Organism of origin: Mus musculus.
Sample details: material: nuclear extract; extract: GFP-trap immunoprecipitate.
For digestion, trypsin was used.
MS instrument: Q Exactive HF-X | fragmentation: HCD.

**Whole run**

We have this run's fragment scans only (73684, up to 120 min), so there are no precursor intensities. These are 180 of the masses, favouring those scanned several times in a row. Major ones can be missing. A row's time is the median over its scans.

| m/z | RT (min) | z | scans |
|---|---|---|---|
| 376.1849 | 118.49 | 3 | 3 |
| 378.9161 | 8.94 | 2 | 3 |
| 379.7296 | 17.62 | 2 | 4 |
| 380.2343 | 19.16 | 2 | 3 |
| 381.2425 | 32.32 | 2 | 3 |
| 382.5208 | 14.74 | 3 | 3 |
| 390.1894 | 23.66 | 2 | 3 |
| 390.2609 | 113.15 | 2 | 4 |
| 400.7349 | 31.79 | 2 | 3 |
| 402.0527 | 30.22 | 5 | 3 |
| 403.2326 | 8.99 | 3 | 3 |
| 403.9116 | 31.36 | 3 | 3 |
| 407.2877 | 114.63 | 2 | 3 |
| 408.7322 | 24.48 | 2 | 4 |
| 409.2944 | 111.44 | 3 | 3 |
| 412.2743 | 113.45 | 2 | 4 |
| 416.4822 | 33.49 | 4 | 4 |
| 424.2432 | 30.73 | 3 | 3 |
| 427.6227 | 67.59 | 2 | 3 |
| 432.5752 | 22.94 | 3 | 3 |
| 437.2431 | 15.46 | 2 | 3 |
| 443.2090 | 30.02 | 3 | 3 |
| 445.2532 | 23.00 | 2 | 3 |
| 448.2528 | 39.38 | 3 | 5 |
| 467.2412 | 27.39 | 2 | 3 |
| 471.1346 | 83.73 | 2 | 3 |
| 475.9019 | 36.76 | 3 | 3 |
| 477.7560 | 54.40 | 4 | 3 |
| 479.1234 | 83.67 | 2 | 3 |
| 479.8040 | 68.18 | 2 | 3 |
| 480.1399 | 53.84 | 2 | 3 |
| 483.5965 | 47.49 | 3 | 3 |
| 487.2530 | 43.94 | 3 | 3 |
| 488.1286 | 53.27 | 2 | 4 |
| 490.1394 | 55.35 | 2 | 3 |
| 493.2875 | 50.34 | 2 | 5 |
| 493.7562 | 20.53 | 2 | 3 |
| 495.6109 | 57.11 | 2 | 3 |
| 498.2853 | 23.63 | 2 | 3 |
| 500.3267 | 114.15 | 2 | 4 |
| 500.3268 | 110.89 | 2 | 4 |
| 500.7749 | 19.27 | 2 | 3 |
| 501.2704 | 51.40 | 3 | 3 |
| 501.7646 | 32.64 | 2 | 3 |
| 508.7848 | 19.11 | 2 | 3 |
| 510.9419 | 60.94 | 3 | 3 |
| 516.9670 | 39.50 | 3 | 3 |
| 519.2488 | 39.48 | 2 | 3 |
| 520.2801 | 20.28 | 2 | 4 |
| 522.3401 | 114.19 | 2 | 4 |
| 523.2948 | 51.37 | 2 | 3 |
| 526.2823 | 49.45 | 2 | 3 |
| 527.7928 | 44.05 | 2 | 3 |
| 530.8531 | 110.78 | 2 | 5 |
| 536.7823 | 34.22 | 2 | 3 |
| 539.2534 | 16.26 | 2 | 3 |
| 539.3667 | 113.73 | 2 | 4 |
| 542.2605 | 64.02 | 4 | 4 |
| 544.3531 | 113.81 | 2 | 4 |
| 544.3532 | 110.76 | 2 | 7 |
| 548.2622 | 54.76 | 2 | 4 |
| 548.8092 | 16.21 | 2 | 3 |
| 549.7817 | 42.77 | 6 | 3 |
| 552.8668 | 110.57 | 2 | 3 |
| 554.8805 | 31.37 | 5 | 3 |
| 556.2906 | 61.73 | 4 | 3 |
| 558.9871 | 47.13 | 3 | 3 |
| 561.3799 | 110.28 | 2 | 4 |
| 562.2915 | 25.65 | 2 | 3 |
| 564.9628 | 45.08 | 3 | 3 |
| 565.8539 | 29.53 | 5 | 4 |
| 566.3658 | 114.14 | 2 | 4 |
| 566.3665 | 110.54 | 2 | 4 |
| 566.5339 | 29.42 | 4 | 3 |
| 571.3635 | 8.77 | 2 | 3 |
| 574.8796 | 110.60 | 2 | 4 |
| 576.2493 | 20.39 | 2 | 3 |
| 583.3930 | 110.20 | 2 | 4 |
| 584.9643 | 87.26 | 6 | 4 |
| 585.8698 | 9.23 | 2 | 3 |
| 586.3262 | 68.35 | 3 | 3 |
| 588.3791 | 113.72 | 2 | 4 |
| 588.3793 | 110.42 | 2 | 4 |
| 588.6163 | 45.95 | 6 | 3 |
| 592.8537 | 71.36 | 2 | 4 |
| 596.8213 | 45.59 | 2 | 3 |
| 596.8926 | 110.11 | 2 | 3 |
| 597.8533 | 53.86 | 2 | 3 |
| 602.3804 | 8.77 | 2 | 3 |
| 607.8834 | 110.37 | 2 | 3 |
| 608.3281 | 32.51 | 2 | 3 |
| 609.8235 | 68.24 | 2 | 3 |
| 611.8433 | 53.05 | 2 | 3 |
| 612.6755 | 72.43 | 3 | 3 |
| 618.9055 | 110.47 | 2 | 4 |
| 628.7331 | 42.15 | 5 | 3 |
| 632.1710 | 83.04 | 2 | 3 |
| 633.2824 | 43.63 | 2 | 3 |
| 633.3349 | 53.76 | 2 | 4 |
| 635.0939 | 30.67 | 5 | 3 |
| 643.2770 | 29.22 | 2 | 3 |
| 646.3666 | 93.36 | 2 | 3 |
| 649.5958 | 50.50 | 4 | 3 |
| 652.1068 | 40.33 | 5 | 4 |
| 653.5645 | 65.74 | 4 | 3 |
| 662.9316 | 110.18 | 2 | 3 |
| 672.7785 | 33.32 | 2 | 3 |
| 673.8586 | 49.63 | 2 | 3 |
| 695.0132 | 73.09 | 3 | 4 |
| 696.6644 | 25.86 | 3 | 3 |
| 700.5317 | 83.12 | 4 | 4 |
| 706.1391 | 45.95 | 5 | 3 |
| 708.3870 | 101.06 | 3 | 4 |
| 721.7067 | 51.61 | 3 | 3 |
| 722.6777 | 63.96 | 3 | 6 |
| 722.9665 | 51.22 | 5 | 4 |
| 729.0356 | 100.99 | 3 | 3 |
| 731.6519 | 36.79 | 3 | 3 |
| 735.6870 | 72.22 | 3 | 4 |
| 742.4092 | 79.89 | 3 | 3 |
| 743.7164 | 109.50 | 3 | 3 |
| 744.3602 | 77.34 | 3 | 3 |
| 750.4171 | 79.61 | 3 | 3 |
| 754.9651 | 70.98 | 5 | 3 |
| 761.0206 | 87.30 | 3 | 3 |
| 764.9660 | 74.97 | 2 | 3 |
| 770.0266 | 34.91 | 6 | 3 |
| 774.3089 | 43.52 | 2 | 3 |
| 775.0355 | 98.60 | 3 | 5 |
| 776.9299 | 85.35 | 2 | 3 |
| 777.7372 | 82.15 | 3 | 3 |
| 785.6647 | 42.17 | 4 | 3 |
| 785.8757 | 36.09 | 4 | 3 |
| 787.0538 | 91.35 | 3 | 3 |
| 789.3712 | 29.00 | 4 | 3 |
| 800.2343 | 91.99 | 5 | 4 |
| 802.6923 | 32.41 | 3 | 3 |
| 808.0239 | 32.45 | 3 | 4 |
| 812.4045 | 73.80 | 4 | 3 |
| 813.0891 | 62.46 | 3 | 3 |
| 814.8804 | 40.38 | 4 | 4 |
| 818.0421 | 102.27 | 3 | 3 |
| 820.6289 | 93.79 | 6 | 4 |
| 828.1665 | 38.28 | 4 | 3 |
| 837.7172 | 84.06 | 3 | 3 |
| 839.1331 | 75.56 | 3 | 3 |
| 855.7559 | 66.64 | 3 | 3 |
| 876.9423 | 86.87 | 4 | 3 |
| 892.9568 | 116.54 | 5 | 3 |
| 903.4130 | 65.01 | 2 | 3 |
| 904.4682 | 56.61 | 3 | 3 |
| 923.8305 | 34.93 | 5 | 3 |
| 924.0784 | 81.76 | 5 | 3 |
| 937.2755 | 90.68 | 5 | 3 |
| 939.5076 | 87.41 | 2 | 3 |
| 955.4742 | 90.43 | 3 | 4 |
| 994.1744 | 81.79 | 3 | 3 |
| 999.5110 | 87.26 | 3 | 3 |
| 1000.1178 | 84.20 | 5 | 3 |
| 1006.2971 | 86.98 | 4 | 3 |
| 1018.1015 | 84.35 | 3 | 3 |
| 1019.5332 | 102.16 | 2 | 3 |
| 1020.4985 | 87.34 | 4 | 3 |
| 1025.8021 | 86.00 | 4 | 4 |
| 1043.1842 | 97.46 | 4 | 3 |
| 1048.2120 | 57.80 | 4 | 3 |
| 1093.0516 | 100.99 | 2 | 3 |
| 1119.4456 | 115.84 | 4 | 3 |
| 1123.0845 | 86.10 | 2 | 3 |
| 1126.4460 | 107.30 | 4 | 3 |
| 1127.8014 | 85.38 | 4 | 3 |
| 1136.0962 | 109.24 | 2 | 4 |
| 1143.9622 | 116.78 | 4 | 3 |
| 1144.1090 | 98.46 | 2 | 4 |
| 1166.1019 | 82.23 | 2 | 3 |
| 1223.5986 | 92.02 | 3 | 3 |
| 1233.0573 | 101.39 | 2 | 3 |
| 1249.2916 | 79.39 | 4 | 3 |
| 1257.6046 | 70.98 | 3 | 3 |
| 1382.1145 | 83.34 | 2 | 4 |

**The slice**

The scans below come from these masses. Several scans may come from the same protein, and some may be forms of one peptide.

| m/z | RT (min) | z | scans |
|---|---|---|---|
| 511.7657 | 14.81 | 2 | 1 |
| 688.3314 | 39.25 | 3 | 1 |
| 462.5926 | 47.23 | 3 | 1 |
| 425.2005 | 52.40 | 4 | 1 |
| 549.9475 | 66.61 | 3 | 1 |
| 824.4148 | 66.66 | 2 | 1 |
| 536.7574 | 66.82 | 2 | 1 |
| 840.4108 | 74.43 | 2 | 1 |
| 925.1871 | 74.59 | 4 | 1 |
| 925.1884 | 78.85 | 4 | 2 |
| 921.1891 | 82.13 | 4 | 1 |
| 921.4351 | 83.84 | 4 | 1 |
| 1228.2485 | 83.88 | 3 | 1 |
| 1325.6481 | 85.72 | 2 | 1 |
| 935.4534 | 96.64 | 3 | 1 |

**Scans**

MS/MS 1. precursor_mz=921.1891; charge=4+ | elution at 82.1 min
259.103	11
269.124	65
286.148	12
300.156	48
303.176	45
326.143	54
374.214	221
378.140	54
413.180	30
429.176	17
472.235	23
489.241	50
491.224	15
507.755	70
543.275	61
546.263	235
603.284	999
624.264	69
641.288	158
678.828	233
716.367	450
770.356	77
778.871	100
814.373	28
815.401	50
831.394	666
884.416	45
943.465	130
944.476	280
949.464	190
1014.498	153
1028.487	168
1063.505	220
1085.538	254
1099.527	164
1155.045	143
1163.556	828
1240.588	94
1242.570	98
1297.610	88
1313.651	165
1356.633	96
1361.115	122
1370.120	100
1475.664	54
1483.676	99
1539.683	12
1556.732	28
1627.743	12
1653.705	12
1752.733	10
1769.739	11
Fragment matches:
  259.103 internal NGS
  269.124 internal PGN
  286.148 y3-NH3
  300.156 b3
  303.176 y3
  326.143 internal PGNG
  374.214 y4
  413.180 b4-H2O
  472.235 b8 2+
  489.241 y5
  507.755 b9 2+
  543.275 b10 2+
  546.263 y6
  603.284 y7
  678.828 y15 2+
  716.367 y8
  770.356 b14-NH3 2+
  778.871 b14 2+
  814.373 y9-NH3
  815.401 b7
  831.394 y9
  884.416 b26 3+
  943.465 b8
  944.476 y10
  949.464 b18 2+
  1014.498 b9
  1063.505 y23 2+
  1085.538 b10
  1155.045 b22-NH3 2+
  1163.556 b22 2+
  1240.588 b24 2+
  1242.570 y26 2+
  1297.610 b25 2+
  1313.651 b12
  1356.633 y15
  1361.115 b27-NH3 2+
  1370.120 y29 2+
  1483.676 b29 2+
  1556.732 b14
Top candidate: ADLMDRLQAALDNEAGGRPAMEPGNGSLDLGGDAAGR
Confidence in the match: 99%

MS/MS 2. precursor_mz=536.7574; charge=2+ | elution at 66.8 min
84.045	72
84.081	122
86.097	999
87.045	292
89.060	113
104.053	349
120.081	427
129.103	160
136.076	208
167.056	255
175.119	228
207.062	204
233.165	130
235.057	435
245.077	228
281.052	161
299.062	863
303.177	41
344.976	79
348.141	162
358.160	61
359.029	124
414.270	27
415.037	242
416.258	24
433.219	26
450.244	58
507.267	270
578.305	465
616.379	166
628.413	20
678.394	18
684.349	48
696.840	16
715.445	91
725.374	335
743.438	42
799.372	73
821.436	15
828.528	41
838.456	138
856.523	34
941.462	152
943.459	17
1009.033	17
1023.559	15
Fragment matches:
  84.045 imm Q-NH3
  86.097 imm L/I
  104.053 imm M
  120.081 imm F
  175.119 y1
  207.062 a2
  235.057 b2
  303.177 y2
  348.141 b3
  433.219 y3-NH3
  450.244 y3
  507.267 y4
  578.305 y5
  725.374 y6
  821.436 y7-NH3
  838.456 y7
  941.462 y8
Top candidate: MCLFAGFQR
Confidence in the match: 99%
Further peaks fit a co-eluting peptide: DELVSILQR (2+), giving b2 245.077, b3 358.160, y3 416.258, y5 616.379, y6 715.445, y7 828.528

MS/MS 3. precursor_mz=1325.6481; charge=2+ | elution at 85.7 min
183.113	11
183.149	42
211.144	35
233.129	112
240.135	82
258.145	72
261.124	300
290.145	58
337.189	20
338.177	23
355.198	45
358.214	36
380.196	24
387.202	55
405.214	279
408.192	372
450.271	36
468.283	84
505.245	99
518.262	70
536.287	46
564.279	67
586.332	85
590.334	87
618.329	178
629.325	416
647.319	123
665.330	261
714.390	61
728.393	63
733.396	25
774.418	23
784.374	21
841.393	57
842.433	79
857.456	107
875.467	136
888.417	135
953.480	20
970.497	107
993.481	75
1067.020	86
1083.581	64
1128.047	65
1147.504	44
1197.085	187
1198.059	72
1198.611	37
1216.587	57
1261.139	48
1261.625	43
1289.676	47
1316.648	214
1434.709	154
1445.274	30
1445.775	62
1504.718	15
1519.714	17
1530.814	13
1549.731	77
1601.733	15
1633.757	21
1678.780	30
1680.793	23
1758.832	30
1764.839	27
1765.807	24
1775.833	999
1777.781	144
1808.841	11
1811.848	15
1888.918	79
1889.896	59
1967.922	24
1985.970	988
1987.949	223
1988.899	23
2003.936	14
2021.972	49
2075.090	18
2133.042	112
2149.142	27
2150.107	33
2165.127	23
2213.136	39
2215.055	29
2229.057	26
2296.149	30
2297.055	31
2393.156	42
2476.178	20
Fragment matches:
  183.149 internal PI-CO
  211.144 internal PI
  233.129 internal PY-CO
  240.135 b2-H2O
  258.145 b2
  261.124 internal PY
  290.145 y2
  337.189 b3-H2O
  355.198 b3
  358.214 internal FPI
  408.192 internal PYF
  505.245 internal PYFP
  518.262 b4
  536.287 internal KPYF
  618.329 internal PYFPI
  629.325 y5
  647.319 b5-H2O
  665.330 b5
  728.393 y6
  842.433 y7
  857.456 b7-H2O
  875.467 b7
  888.417 y15 2+
  953.480 y8-NH3
  970.497 y8
  993.481 y17 2+
  1067.020 y18 2+
  1083.581 y9
  1197.085 y20 2+
  1216.587 b10
  1261.139 y21 2+
  1316.648 prec-H2O 2+
  1434.709 y12
  1549.731 y13
  1678.780 y14
  1680.793 b14
  1775.833 y15
  1808.841 b15
  1888.918 y16
  1985.970 y17
  2021.972 b17
  2133.042 y18
  2393.156 y20
  2476.178 b21
Top candidate: EKPYFPIPEDCTFIQNVPLEDR
Confidence in the match: 99%

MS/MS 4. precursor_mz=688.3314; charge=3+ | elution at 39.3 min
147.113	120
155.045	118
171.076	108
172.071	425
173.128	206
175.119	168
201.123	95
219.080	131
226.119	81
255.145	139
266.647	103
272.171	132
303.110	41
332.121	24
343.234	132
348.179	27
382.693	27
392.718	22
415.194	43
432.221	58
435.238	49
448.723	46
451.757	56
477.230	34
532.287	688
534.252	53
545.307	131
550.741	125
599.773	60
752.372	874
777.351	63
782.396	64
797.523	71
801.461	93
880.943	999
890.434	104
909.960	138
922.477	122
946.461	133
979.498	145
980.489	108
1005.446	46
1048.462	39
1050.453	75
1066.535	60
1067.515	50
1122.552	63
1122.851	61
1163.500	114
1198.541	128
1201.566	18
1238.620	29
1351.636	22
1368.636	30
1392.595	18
Fragment matches:
  155.045 b2-NH3
  172.071 b2
  175.119 y1
  226.119 internal PQ
  255.145 y2-NH3
  266.647 y4 2+
  272.171 y2
  303.110 b3
  348.179 y5 2+
  435.238 y3
  532.287 y4
  599.773 b14 2+
  752.372 y6
  880.943 y18 2+
  922.477 y8
  946.461 y19 2+
  979.498 y9
  1066.535 y10
  1198.541 b14
  1351.636 y15
  1368.636 b16
Top candidate: GNMPQR(me2)GGGGGSGGIGYPYPR
Confidence in the match: 85%
Alternative assignments: none of these, 15%

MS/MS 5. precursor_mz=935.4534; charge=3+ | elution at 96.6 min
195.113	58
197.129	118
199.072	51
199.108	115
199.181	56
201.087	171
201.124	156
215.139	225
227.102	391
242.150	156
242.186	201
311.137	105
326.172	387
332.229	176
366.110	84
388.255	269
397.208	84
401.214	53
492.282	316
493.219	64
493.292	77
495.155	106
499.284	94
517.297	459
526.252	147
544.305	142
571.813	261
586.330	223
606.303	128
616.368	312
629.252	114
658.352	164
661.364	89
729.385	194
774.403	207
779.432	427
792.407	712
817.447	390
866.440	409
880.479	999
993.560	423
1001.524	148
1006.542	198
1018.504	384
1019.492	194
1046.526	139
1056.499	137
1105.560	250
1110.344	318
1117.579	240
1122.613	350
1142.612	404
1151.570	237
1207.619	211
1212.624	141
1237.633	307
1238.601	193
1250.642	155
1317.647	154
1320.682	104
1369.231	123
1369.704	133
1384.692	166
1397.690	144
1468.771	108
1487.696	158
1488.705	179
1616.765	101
Fragment matches:
  197.129 internal TL-H2O
  199.108 internal PE-CO
  201.087 internal AE
  215.139 internal TL
  227.102 internal PE
  242.150 internal LQ
  326.172 internal PEV
  366.110 internal CFD
  388.255 y3
  397.208 internal PEVA
  495.155 internal ECFD
  499.284 y4-H2O
  517.297 y4
  526.252 internal PEVAE
  616.368 y5
  774.403 b7-H2O
  779.432 y6
  792.407 b7
  880.479 y7
  993.560 y8
  1018.504 b9
  1105.560 y9-NH3
  1117.579 b10
  1122.613 y9
  1237.633 y10
  1317.647 b12
  1384.692 y11
  1487.696 y12
  1488.705 y12 M+1
  1616.765 y13
Top candidate: MKGNFTLPEVAECFDEITYVELQK
Confidence in the match: 99%

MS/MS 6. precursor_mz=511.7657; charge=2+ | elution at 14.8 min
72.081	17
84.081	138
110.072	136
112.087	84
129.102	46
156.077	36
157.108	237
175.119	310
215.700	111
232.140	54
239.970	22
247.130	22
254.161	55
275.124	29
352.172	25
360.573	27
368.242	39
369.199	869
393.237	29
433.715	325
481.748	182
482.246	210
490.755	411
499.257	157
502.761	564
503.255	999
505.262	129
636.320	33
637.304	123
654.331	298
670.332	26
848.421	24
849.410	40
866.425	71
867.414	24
Fragment matches:
  110.072 imm H
  112.087 imm R-NH3
  157.108 y1-H2O
  175.119 y1
  232.140 y2
  254.161 b2
  352.172 y3-NH3
  369.199 y3
  393.237 b3-NH3
  433.715 y7 2+
  502.761 prec-H2O 2+
  503.255 prec-NH3 2+
  636.320 b5-H2O
  637.304 b5-NH3
  654.331 b5
  866.425 y7
Top candidate: RPREDHGR
Confidence in the match: 99%

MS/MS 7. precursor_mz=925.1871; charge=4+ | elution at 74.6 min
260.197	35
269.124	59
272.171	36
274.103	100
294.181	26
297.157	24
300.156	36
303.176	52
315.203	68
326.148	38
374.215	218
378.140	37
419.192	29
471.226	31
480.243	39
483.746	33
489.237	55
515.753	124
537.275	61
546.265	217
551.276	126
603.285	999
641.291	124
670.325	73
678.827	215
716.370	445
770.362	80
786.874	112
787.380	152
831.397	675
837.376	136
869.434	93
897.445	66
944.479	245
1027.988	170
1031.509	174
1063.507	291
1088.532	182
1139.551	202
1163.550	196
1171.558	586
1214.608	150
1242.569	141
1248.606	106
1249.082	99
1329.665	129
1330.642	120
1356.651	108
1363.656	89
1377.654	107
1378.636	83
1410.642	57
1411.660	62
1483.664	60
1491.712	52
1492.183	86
Against scan 1, this peptide measures about 15.99 Da heavier. Shared peaks include scan 1's y6, y7, y8, y10, y15, y15 2+, y23 2+ and y26 2+. Shifted by that mass, divided by the ion's charge: that scan's b7 to 831.397, b8 2+ to 480.243, b9 2+ to 515.753, b10 2+ to 551.276, b12 to 1329.665.
Fragment matches:
  269.124 internal PGN
  300.156 b3
  303.176 y3
  326.148 internal PGNG
  374.215 y4
  471.226 y5-H2O
  480.243 b8 2+
  489.237 y5
  515.753 b9 2+
  546.265 y6
  551.276 b10 2+
  603.285 y7
  670.325 y15-NH3 2+
  678.827 y15 2+
  716.370 y8
  786.874 b14 2+
  787.380 b14 2+ M+1
  831.397 b7
  944.479 y10
  1027.988 y22 2+
  1031.509 y11
  1063.507 y23 2+
  1088.532 y12
  1171.558 b22 2+
  1214.608 b11
  1242.569 y26 2+
  1248.606 b24 2+
  1329.665 b12
  1356.651 y15
  1377.654 b27 2+
  1491.712 b29 2+
Top candidate: ADLM(ox)DRLQAALDNEAGGRPAMEPGNGSLDLGGDAAGR
Confidence in the match: 99%

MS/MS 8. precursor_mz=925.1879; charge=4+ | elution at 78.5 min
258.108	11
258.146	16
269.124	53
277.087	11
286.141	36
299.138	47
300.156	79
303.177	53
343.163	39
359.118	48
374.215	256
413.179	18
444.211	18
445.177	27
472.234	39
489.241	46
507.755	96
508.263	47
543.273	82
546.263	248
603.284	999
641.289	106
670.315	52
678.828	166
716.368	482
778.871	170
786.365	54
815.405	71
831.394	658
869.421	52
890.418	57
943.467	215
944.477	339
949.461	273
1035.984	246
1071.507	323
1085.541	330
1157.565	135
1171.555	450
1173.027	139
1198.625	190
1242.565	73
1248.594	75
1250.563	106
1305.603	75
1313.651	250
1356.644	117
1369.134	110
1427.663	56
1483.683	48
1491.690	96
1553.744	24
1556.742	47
Same precursor as scan 7, but 4 min later. A modification may sit on another residue here, which would move the fragments between the two sites. Recurring here: scan 7's y4, y5, y6, y7, y8, y10, y15 and y15 2+.
Fragment matches:
  258.108 internal EAG
  258.146 internal GSL
  269.124 internal PGN
  277.087 internal M(ox)E
  286.141 internal DLG
  300.156 b3
  303.177 y3
  343.163 internal LDN
  359.118 internal DNE
  374.215 y4
  413.179 internal PGNGS
  445.177 internal PAM(ox)E
  472.234 b8 2+
  489.241 y5
  507.755 b9 2+
  543.273 b10 2+
  546.263 y6
  603.284 y7
  670.315 y15-NH3 2+
  678.828 y15 2+
  716.368 y8
  778.871 b14 2+
  815.405 b7
  831.394 y9
  943.467 b8
  944.477 y10
  949.461 b18 2+
  1035.984 y22 2+
  1071.507 y23 2+
  1085.541 b10
  1171.555 b22 2+
  1198.625 b11
  1242.565 y14-NH3
  1248.594 b24 2+
  1250.563 y26 2+
  1305.603 b25 2+
  1313.651 b12
  1356.644 y15
  1491.690 b29 2+
  1556.742 b14
Top candidate: ADLMDRLQAALDNEAGGRPAM(ox)EPGNGSLDLGGDAAGR
Confidence in the match: 99%

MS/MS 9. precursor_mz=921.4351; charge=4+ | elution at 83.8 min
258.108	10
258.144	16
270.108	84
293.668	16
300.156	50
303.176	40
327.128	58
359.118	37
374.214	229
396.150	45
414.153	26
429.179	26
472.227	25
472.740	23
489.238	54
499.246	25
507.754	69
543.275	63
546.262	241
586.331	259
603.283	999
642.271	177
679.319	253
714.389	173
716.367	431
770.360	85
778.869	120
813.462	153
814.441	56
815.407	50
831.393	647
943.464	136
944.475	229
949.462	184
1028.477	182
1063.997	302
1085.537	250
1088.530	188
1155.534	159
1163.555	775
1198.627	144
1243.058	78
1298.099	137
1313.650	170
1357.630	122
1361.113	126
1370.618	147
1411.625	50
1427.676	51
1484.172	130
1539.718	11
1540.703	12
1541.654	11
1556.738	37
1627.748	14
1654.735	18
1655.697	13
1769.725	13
Against scan 1, this peptide measures about 0.98 Da heavier. The peaks in common include scan 1's y3, y4, y5, y6, y7, y8, y9 and y10. Shifted by that mass, divided by the ion's charge: scan 1's b25 2+ to 1298.099, b29 2+ to 1484.172, y15 to 1357.630, y15 2+ to 679.319, y23 2+ to 1063.997.
Fragment matches:
  258.108 internal EAG
  258.144 internal GSL
  270.108 internal PGN(deam)
  300.156 b3
  303.176 y3
  327.128 internal PGN(deam)G
  359.118 internal DNE
  374.214 y4
  429.179 internal PAME
  472.740 y10 2+
  489.238 y5
  499.246 b9-NH3 2+
  507.754 b9 2+
  543.275 b10 2+
  546.262 y6
  603.283 y7
  679.319 y15 2+
  716.367 y8
  770.360 b14-NH3 2+
  778.869 b14 2+
  815.407 b7
  831.393 y9
  943.464 b8
  944.475 y10
  949.462 b18 2+
  1028.477 y22 2+
  1063.997 y23 2+
  1085.537 b10
  1088.530 y12
  1163.555 b22 2+
  1198.627 b11
  1243.058 y26 2+
  1298.099 b25 2+
  1313.650 b12
  1357.630 y15
  1361.113 b27-H2O 2+
  1370.618 y29 2+
  1427.676 b13
  1484.172 b29 2+
  1539.718 b14-NH3
  1540.703 b30 2+
  1556.738 b14
  1627.748 b15
Top candidate: ADLMDRLQAALDNEAGGRPAMEPGN(deam)GSLDLGGDAAGR
Confidence in the match: 95%

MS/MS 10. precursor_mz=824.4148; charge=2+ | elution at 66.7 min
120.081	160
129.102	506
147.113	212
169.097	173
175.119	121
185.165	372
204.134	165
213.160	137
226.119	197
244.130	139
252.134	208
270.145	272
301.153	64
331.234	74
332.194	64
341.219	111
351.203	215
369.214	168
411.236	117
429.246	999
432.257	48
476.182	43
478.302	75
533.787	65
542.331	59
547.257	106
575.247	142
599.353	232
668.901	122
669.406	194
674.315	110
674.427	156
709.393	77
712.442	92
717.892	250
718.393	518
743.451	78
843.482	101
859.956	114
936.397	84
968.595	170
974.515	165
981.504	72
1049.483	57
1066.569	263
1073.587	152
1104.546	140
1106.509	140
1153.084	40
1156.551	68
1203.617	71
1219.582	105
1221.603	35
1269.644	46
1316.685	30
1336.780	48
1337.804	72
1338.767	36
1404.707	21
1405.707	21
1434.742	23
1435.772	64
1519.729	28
Fragment matches:
  129.102 y1-H2O
  147.113 y1
  204.134 y2
  226.119 b2-H2O
  244.130 b2
  332.194 y4
  429.246 y5
  476.182 b4
  542.331 y6
  547.257 a5
  575.247 b5
  599.353 y7
  674.315 b6
  712.442 y8
  843.482 y9
  936.397 b8
  974.515 y10
  1049.483 b9
  1073.587 y11
  1106.509 b10
  1219.582 b11
  1404.707 y14
  1405.707 y14 M+1
  1519.729 y15
Top candidate: KDCEVVMMIGLPGAGK
Confidence in the match: 99%
Further peaks fit a co-eluting peptide: DKGVLQDGEDVLVNVNMVDKER (3+), giving y1 175.119, b3 301.153, y3 432.257, y9 1104.546, b11 1156.551, y10 1203.617

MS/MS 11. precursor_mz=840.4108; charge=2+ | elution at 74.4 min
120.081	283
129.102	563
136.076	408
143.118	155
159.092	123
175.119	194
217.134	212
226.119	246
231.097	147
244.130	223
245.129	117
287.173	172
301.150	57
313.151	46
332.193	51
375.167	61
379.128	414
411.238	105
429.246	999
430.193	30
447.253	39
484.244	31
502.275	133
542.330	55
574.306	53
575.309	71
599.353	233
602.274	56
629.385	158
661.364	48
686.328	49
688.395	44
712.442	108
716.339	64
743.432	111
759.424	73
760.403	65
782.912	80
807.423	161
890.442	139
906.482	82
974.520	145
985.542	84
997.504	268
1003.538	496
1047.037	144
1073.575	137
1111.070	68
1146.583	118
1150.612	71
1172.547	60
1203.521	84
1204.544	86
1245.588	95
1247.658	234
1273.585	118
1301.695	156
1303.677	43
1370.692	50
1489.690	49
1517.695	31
Against scan 10, the neutral mass is about 31.99 Da heavier. The peaks in common include that scan's b2, y4, y5, y6, y7 and y8.
Fragment matches:
  129.102 y1-H2O
  226.119 b2-H2O
  244.130 b2
  332.193 y4
  429.246 y5
  542.330 y6
  599.353 y7
  712.442 y8
Top candidate: KDCEVVM(ox)M(ox)IGLPGAGK
Confidence in the match: 90%
Further peaks fit a co-eluting peptide: VWEDRPSSAGSTPFPYNPLIMR (3+), giving y1 175.119, y5 629.385, b5 686.328, y7 906.482, y8 1003.538, y9 1150.612, y10 1247.658, b12 1273.585, b14 1517.695

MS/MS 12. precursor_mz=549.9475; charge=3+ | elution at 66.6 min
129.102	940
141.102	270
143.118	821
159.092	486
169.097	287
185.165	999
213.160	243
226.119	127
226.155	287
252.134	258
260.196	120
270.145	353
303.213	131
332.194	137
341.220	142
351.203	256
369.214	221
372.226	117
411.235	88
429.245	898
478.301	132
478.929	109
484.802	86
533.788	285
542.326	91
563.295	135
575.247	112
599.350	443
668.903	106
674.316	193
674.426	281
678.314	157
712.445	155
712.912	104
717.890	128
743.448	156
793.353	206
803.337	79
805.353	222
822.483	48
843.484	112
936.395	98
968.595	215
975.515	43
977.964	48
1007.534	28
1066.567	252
Same neutral mass as scan 10, in a different charge state and at about the same time. The peaks in common include that scan's b6, b8, y4, y5, y6, y7, y8 and y9.
Fragment matches:
  129.102 y1-H2O
  226.119 b2-H2O
  332.194 y4
  429.245 y5
  542.326 y6
  575.247 b5
  599.350 y7
  674.316 b6
  712.445 y8
  805.353 b7
  843.484 y9
  936.395 b8
Top candidate: KDCEVVMMIGLPGAGK
Confidence in the match: 99%

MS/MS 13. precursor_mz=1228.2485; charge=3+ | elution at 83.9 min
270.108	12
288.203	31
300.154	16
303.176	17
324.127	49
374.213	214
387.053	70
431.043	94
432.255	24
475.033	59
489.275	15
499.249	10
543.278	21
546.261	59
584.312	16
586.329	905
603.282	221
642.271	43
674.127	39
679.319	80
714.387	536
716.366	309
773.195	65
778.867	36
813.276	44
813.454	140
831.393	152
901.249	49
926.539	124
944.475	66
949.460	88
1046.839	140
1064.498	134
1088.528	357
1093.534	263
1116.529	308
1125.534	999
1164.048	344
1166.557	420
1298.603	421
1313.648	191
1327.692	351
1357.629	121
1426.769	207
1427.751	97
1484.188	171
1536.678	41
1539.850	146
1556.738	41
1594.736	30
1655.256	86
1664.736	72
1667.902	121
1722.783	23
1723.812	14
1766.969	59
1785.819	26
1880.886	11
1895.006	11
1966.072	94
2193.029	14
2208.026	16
Same neutral mass as scan 9, at another charge and at about the same time. Recurring here: scan 9's y6, y7, y8, y9, y10, y12, y15 and y15 2+.
Fragment matches:
  270.108 internal PGN(deam)
  300.154 b3
  303.176 y3
  374.213 y4
  546.261 y6
  603.282 y7
  679.319 y15 2+
  716.366 y8
  778.867 b14 2+
  831.393 y9
  944.475 y10
  949.460 b18 2+
  1088.528 y12
  1313.648 b12
  1357.629 y15
  1484.188 b29 2+
  1556.738 b14
  1655.256 b33 2+
  1723.812 b17-H2O
  1880.886 b18-NH3
Top candidate: ADLMDRLQAALDNEAGGRPAMEPGN(deam)GSLDLGGDAAGR
Confidence in the match: 90%

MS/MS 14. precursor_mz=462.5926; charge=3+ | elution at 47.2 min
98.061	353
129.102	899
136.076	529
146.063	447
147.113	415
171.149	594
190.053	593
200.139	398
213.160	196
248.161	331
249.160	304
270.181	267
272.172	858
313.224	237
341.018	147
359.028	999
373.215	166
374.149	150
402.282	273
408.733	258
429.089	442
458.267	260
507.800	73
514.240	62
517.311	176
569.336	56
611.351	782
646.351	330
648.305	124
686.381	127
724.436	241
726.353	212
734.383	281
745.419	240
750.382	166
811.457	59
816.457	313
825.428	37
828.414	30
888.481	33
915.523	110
Fragment matches:
  129.102 y1-H2O
  147.113 y1
  270.181 internal VVA
  373.215 y6 2+
  402.282 y3
  408.733 y7 2+
  458.267 y8 2+
  507.800 y9 2+
  517.311 y4
  646.351 y5
  745.419 y6
  816.457 y7
  915.523 y8
Top candidate: EELVVAVEDVRK
Confidence in the match: 99%

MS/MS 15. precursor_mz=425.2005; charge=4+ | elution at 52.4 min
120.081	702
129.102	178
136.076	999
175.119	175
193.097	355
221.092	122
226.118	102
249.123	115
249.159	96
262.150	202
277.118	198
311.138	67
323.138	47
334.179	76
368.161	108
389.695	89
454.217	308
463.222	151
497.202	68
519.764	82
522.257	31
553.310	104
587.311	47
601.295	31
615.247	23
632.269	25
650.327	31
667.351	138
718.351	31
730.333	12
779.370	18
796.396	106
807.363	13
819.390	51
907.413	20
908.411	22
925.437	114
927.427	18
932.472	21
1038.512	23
Fragment matches:
  120.081 imm F
  136.076 imm Y
  175.119 y1
  193.097 a2
  221.092 b2
  249.123 internal FE-CO
  262.150 y2
  277.118 internal FE
  311.138 internal YF
  334.179 y5 2+
  368.161 b3
  389.695 y6-H2O 2+
  454.217 y7-H2O 2+
  463.222 y7 2+
  497.202 b4
  519.764 y8 2+
  553.310 y4
  601.295 y9 2+
  650.327 y5-NH3
  667.351 y5
  779.370 y6-NH3
  796.396 y6
  908.411 y7-NH3
  925.437 y7
  1038.512 y8
Top candidate: GYFEYIEENKYSR
Confidence in the match: 99%

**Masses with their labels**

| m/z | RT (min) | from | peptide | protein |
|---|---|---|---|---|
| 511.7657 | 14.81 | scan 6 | RPREDHGR | Hnrnpu |
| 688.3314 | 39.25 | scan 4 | GNMPQR(me2)GGGGGSGGIGYPYPR | Hnrnpu |
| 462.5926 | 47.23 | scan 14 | EELVVAVEDVRK | Ctnna1 |
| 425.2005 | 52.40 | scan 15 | GYFEYIEENKYSR | Hnrnpu |
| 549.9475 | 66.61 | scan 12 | KDCEVVMMIGLPGAGK | Hnrnpu |
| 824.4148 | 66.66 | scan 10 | KDCEVVMMIGLPGAGK | Hnrnpu |
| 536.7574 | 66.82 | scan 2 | MCLFAGFQR | Hnrnpu |
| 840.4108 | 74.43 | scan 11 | KDCEVVM(ox)M(ox)IGLPGAGK | Hnrnpu |
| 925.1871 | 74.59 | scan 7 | ADLM(ox)DRLQAALDNEAGGRPAMEPGNGSLDLGGDAAGR | Hnrnpu |
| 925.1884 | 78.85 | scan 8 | ADLMDRLQAALDNEAGGRPAM(ox)EPGNGSLDLGGDAAGR | Hnrnpu |
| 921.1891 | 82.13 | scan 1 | ADLMDRLQAALDNEAGGRPAMEPGNGSLDLGGDAAGR | Hnrnpu |
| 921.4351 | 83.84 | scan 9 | ADLMDRLQAALDNEAGGRPAMEPGN(deam)GSLDLGGDAAGR | Hnrnpu |
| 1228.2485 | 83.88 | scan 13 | ADLMDRLQAALDNEAGGRPAMEPGN(deam)GSLDLGGDAAGR | Hnrnpu |
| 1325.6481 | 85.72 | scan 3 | EKPYFPIPEDCTFIQNVPLEDR | Hnrnpu |
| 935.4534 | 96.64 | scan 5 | MKGNFTLPEVAECFDEITYVELQK | Hnrnpu |

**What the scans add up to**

- Scans 1, 2, 3, 4, 5, 6, 7, 8, 9, 10, 11, 12, 13 and 15: 8 peptides of Heterogeneous nuclear ribonucleoprotein U (Hnrnpu, Q8VEK3). These scans cover residues 32-68, 224-244, 439-460, 471-486, 569-577, 612-635 and 710-730 of its 800 residues.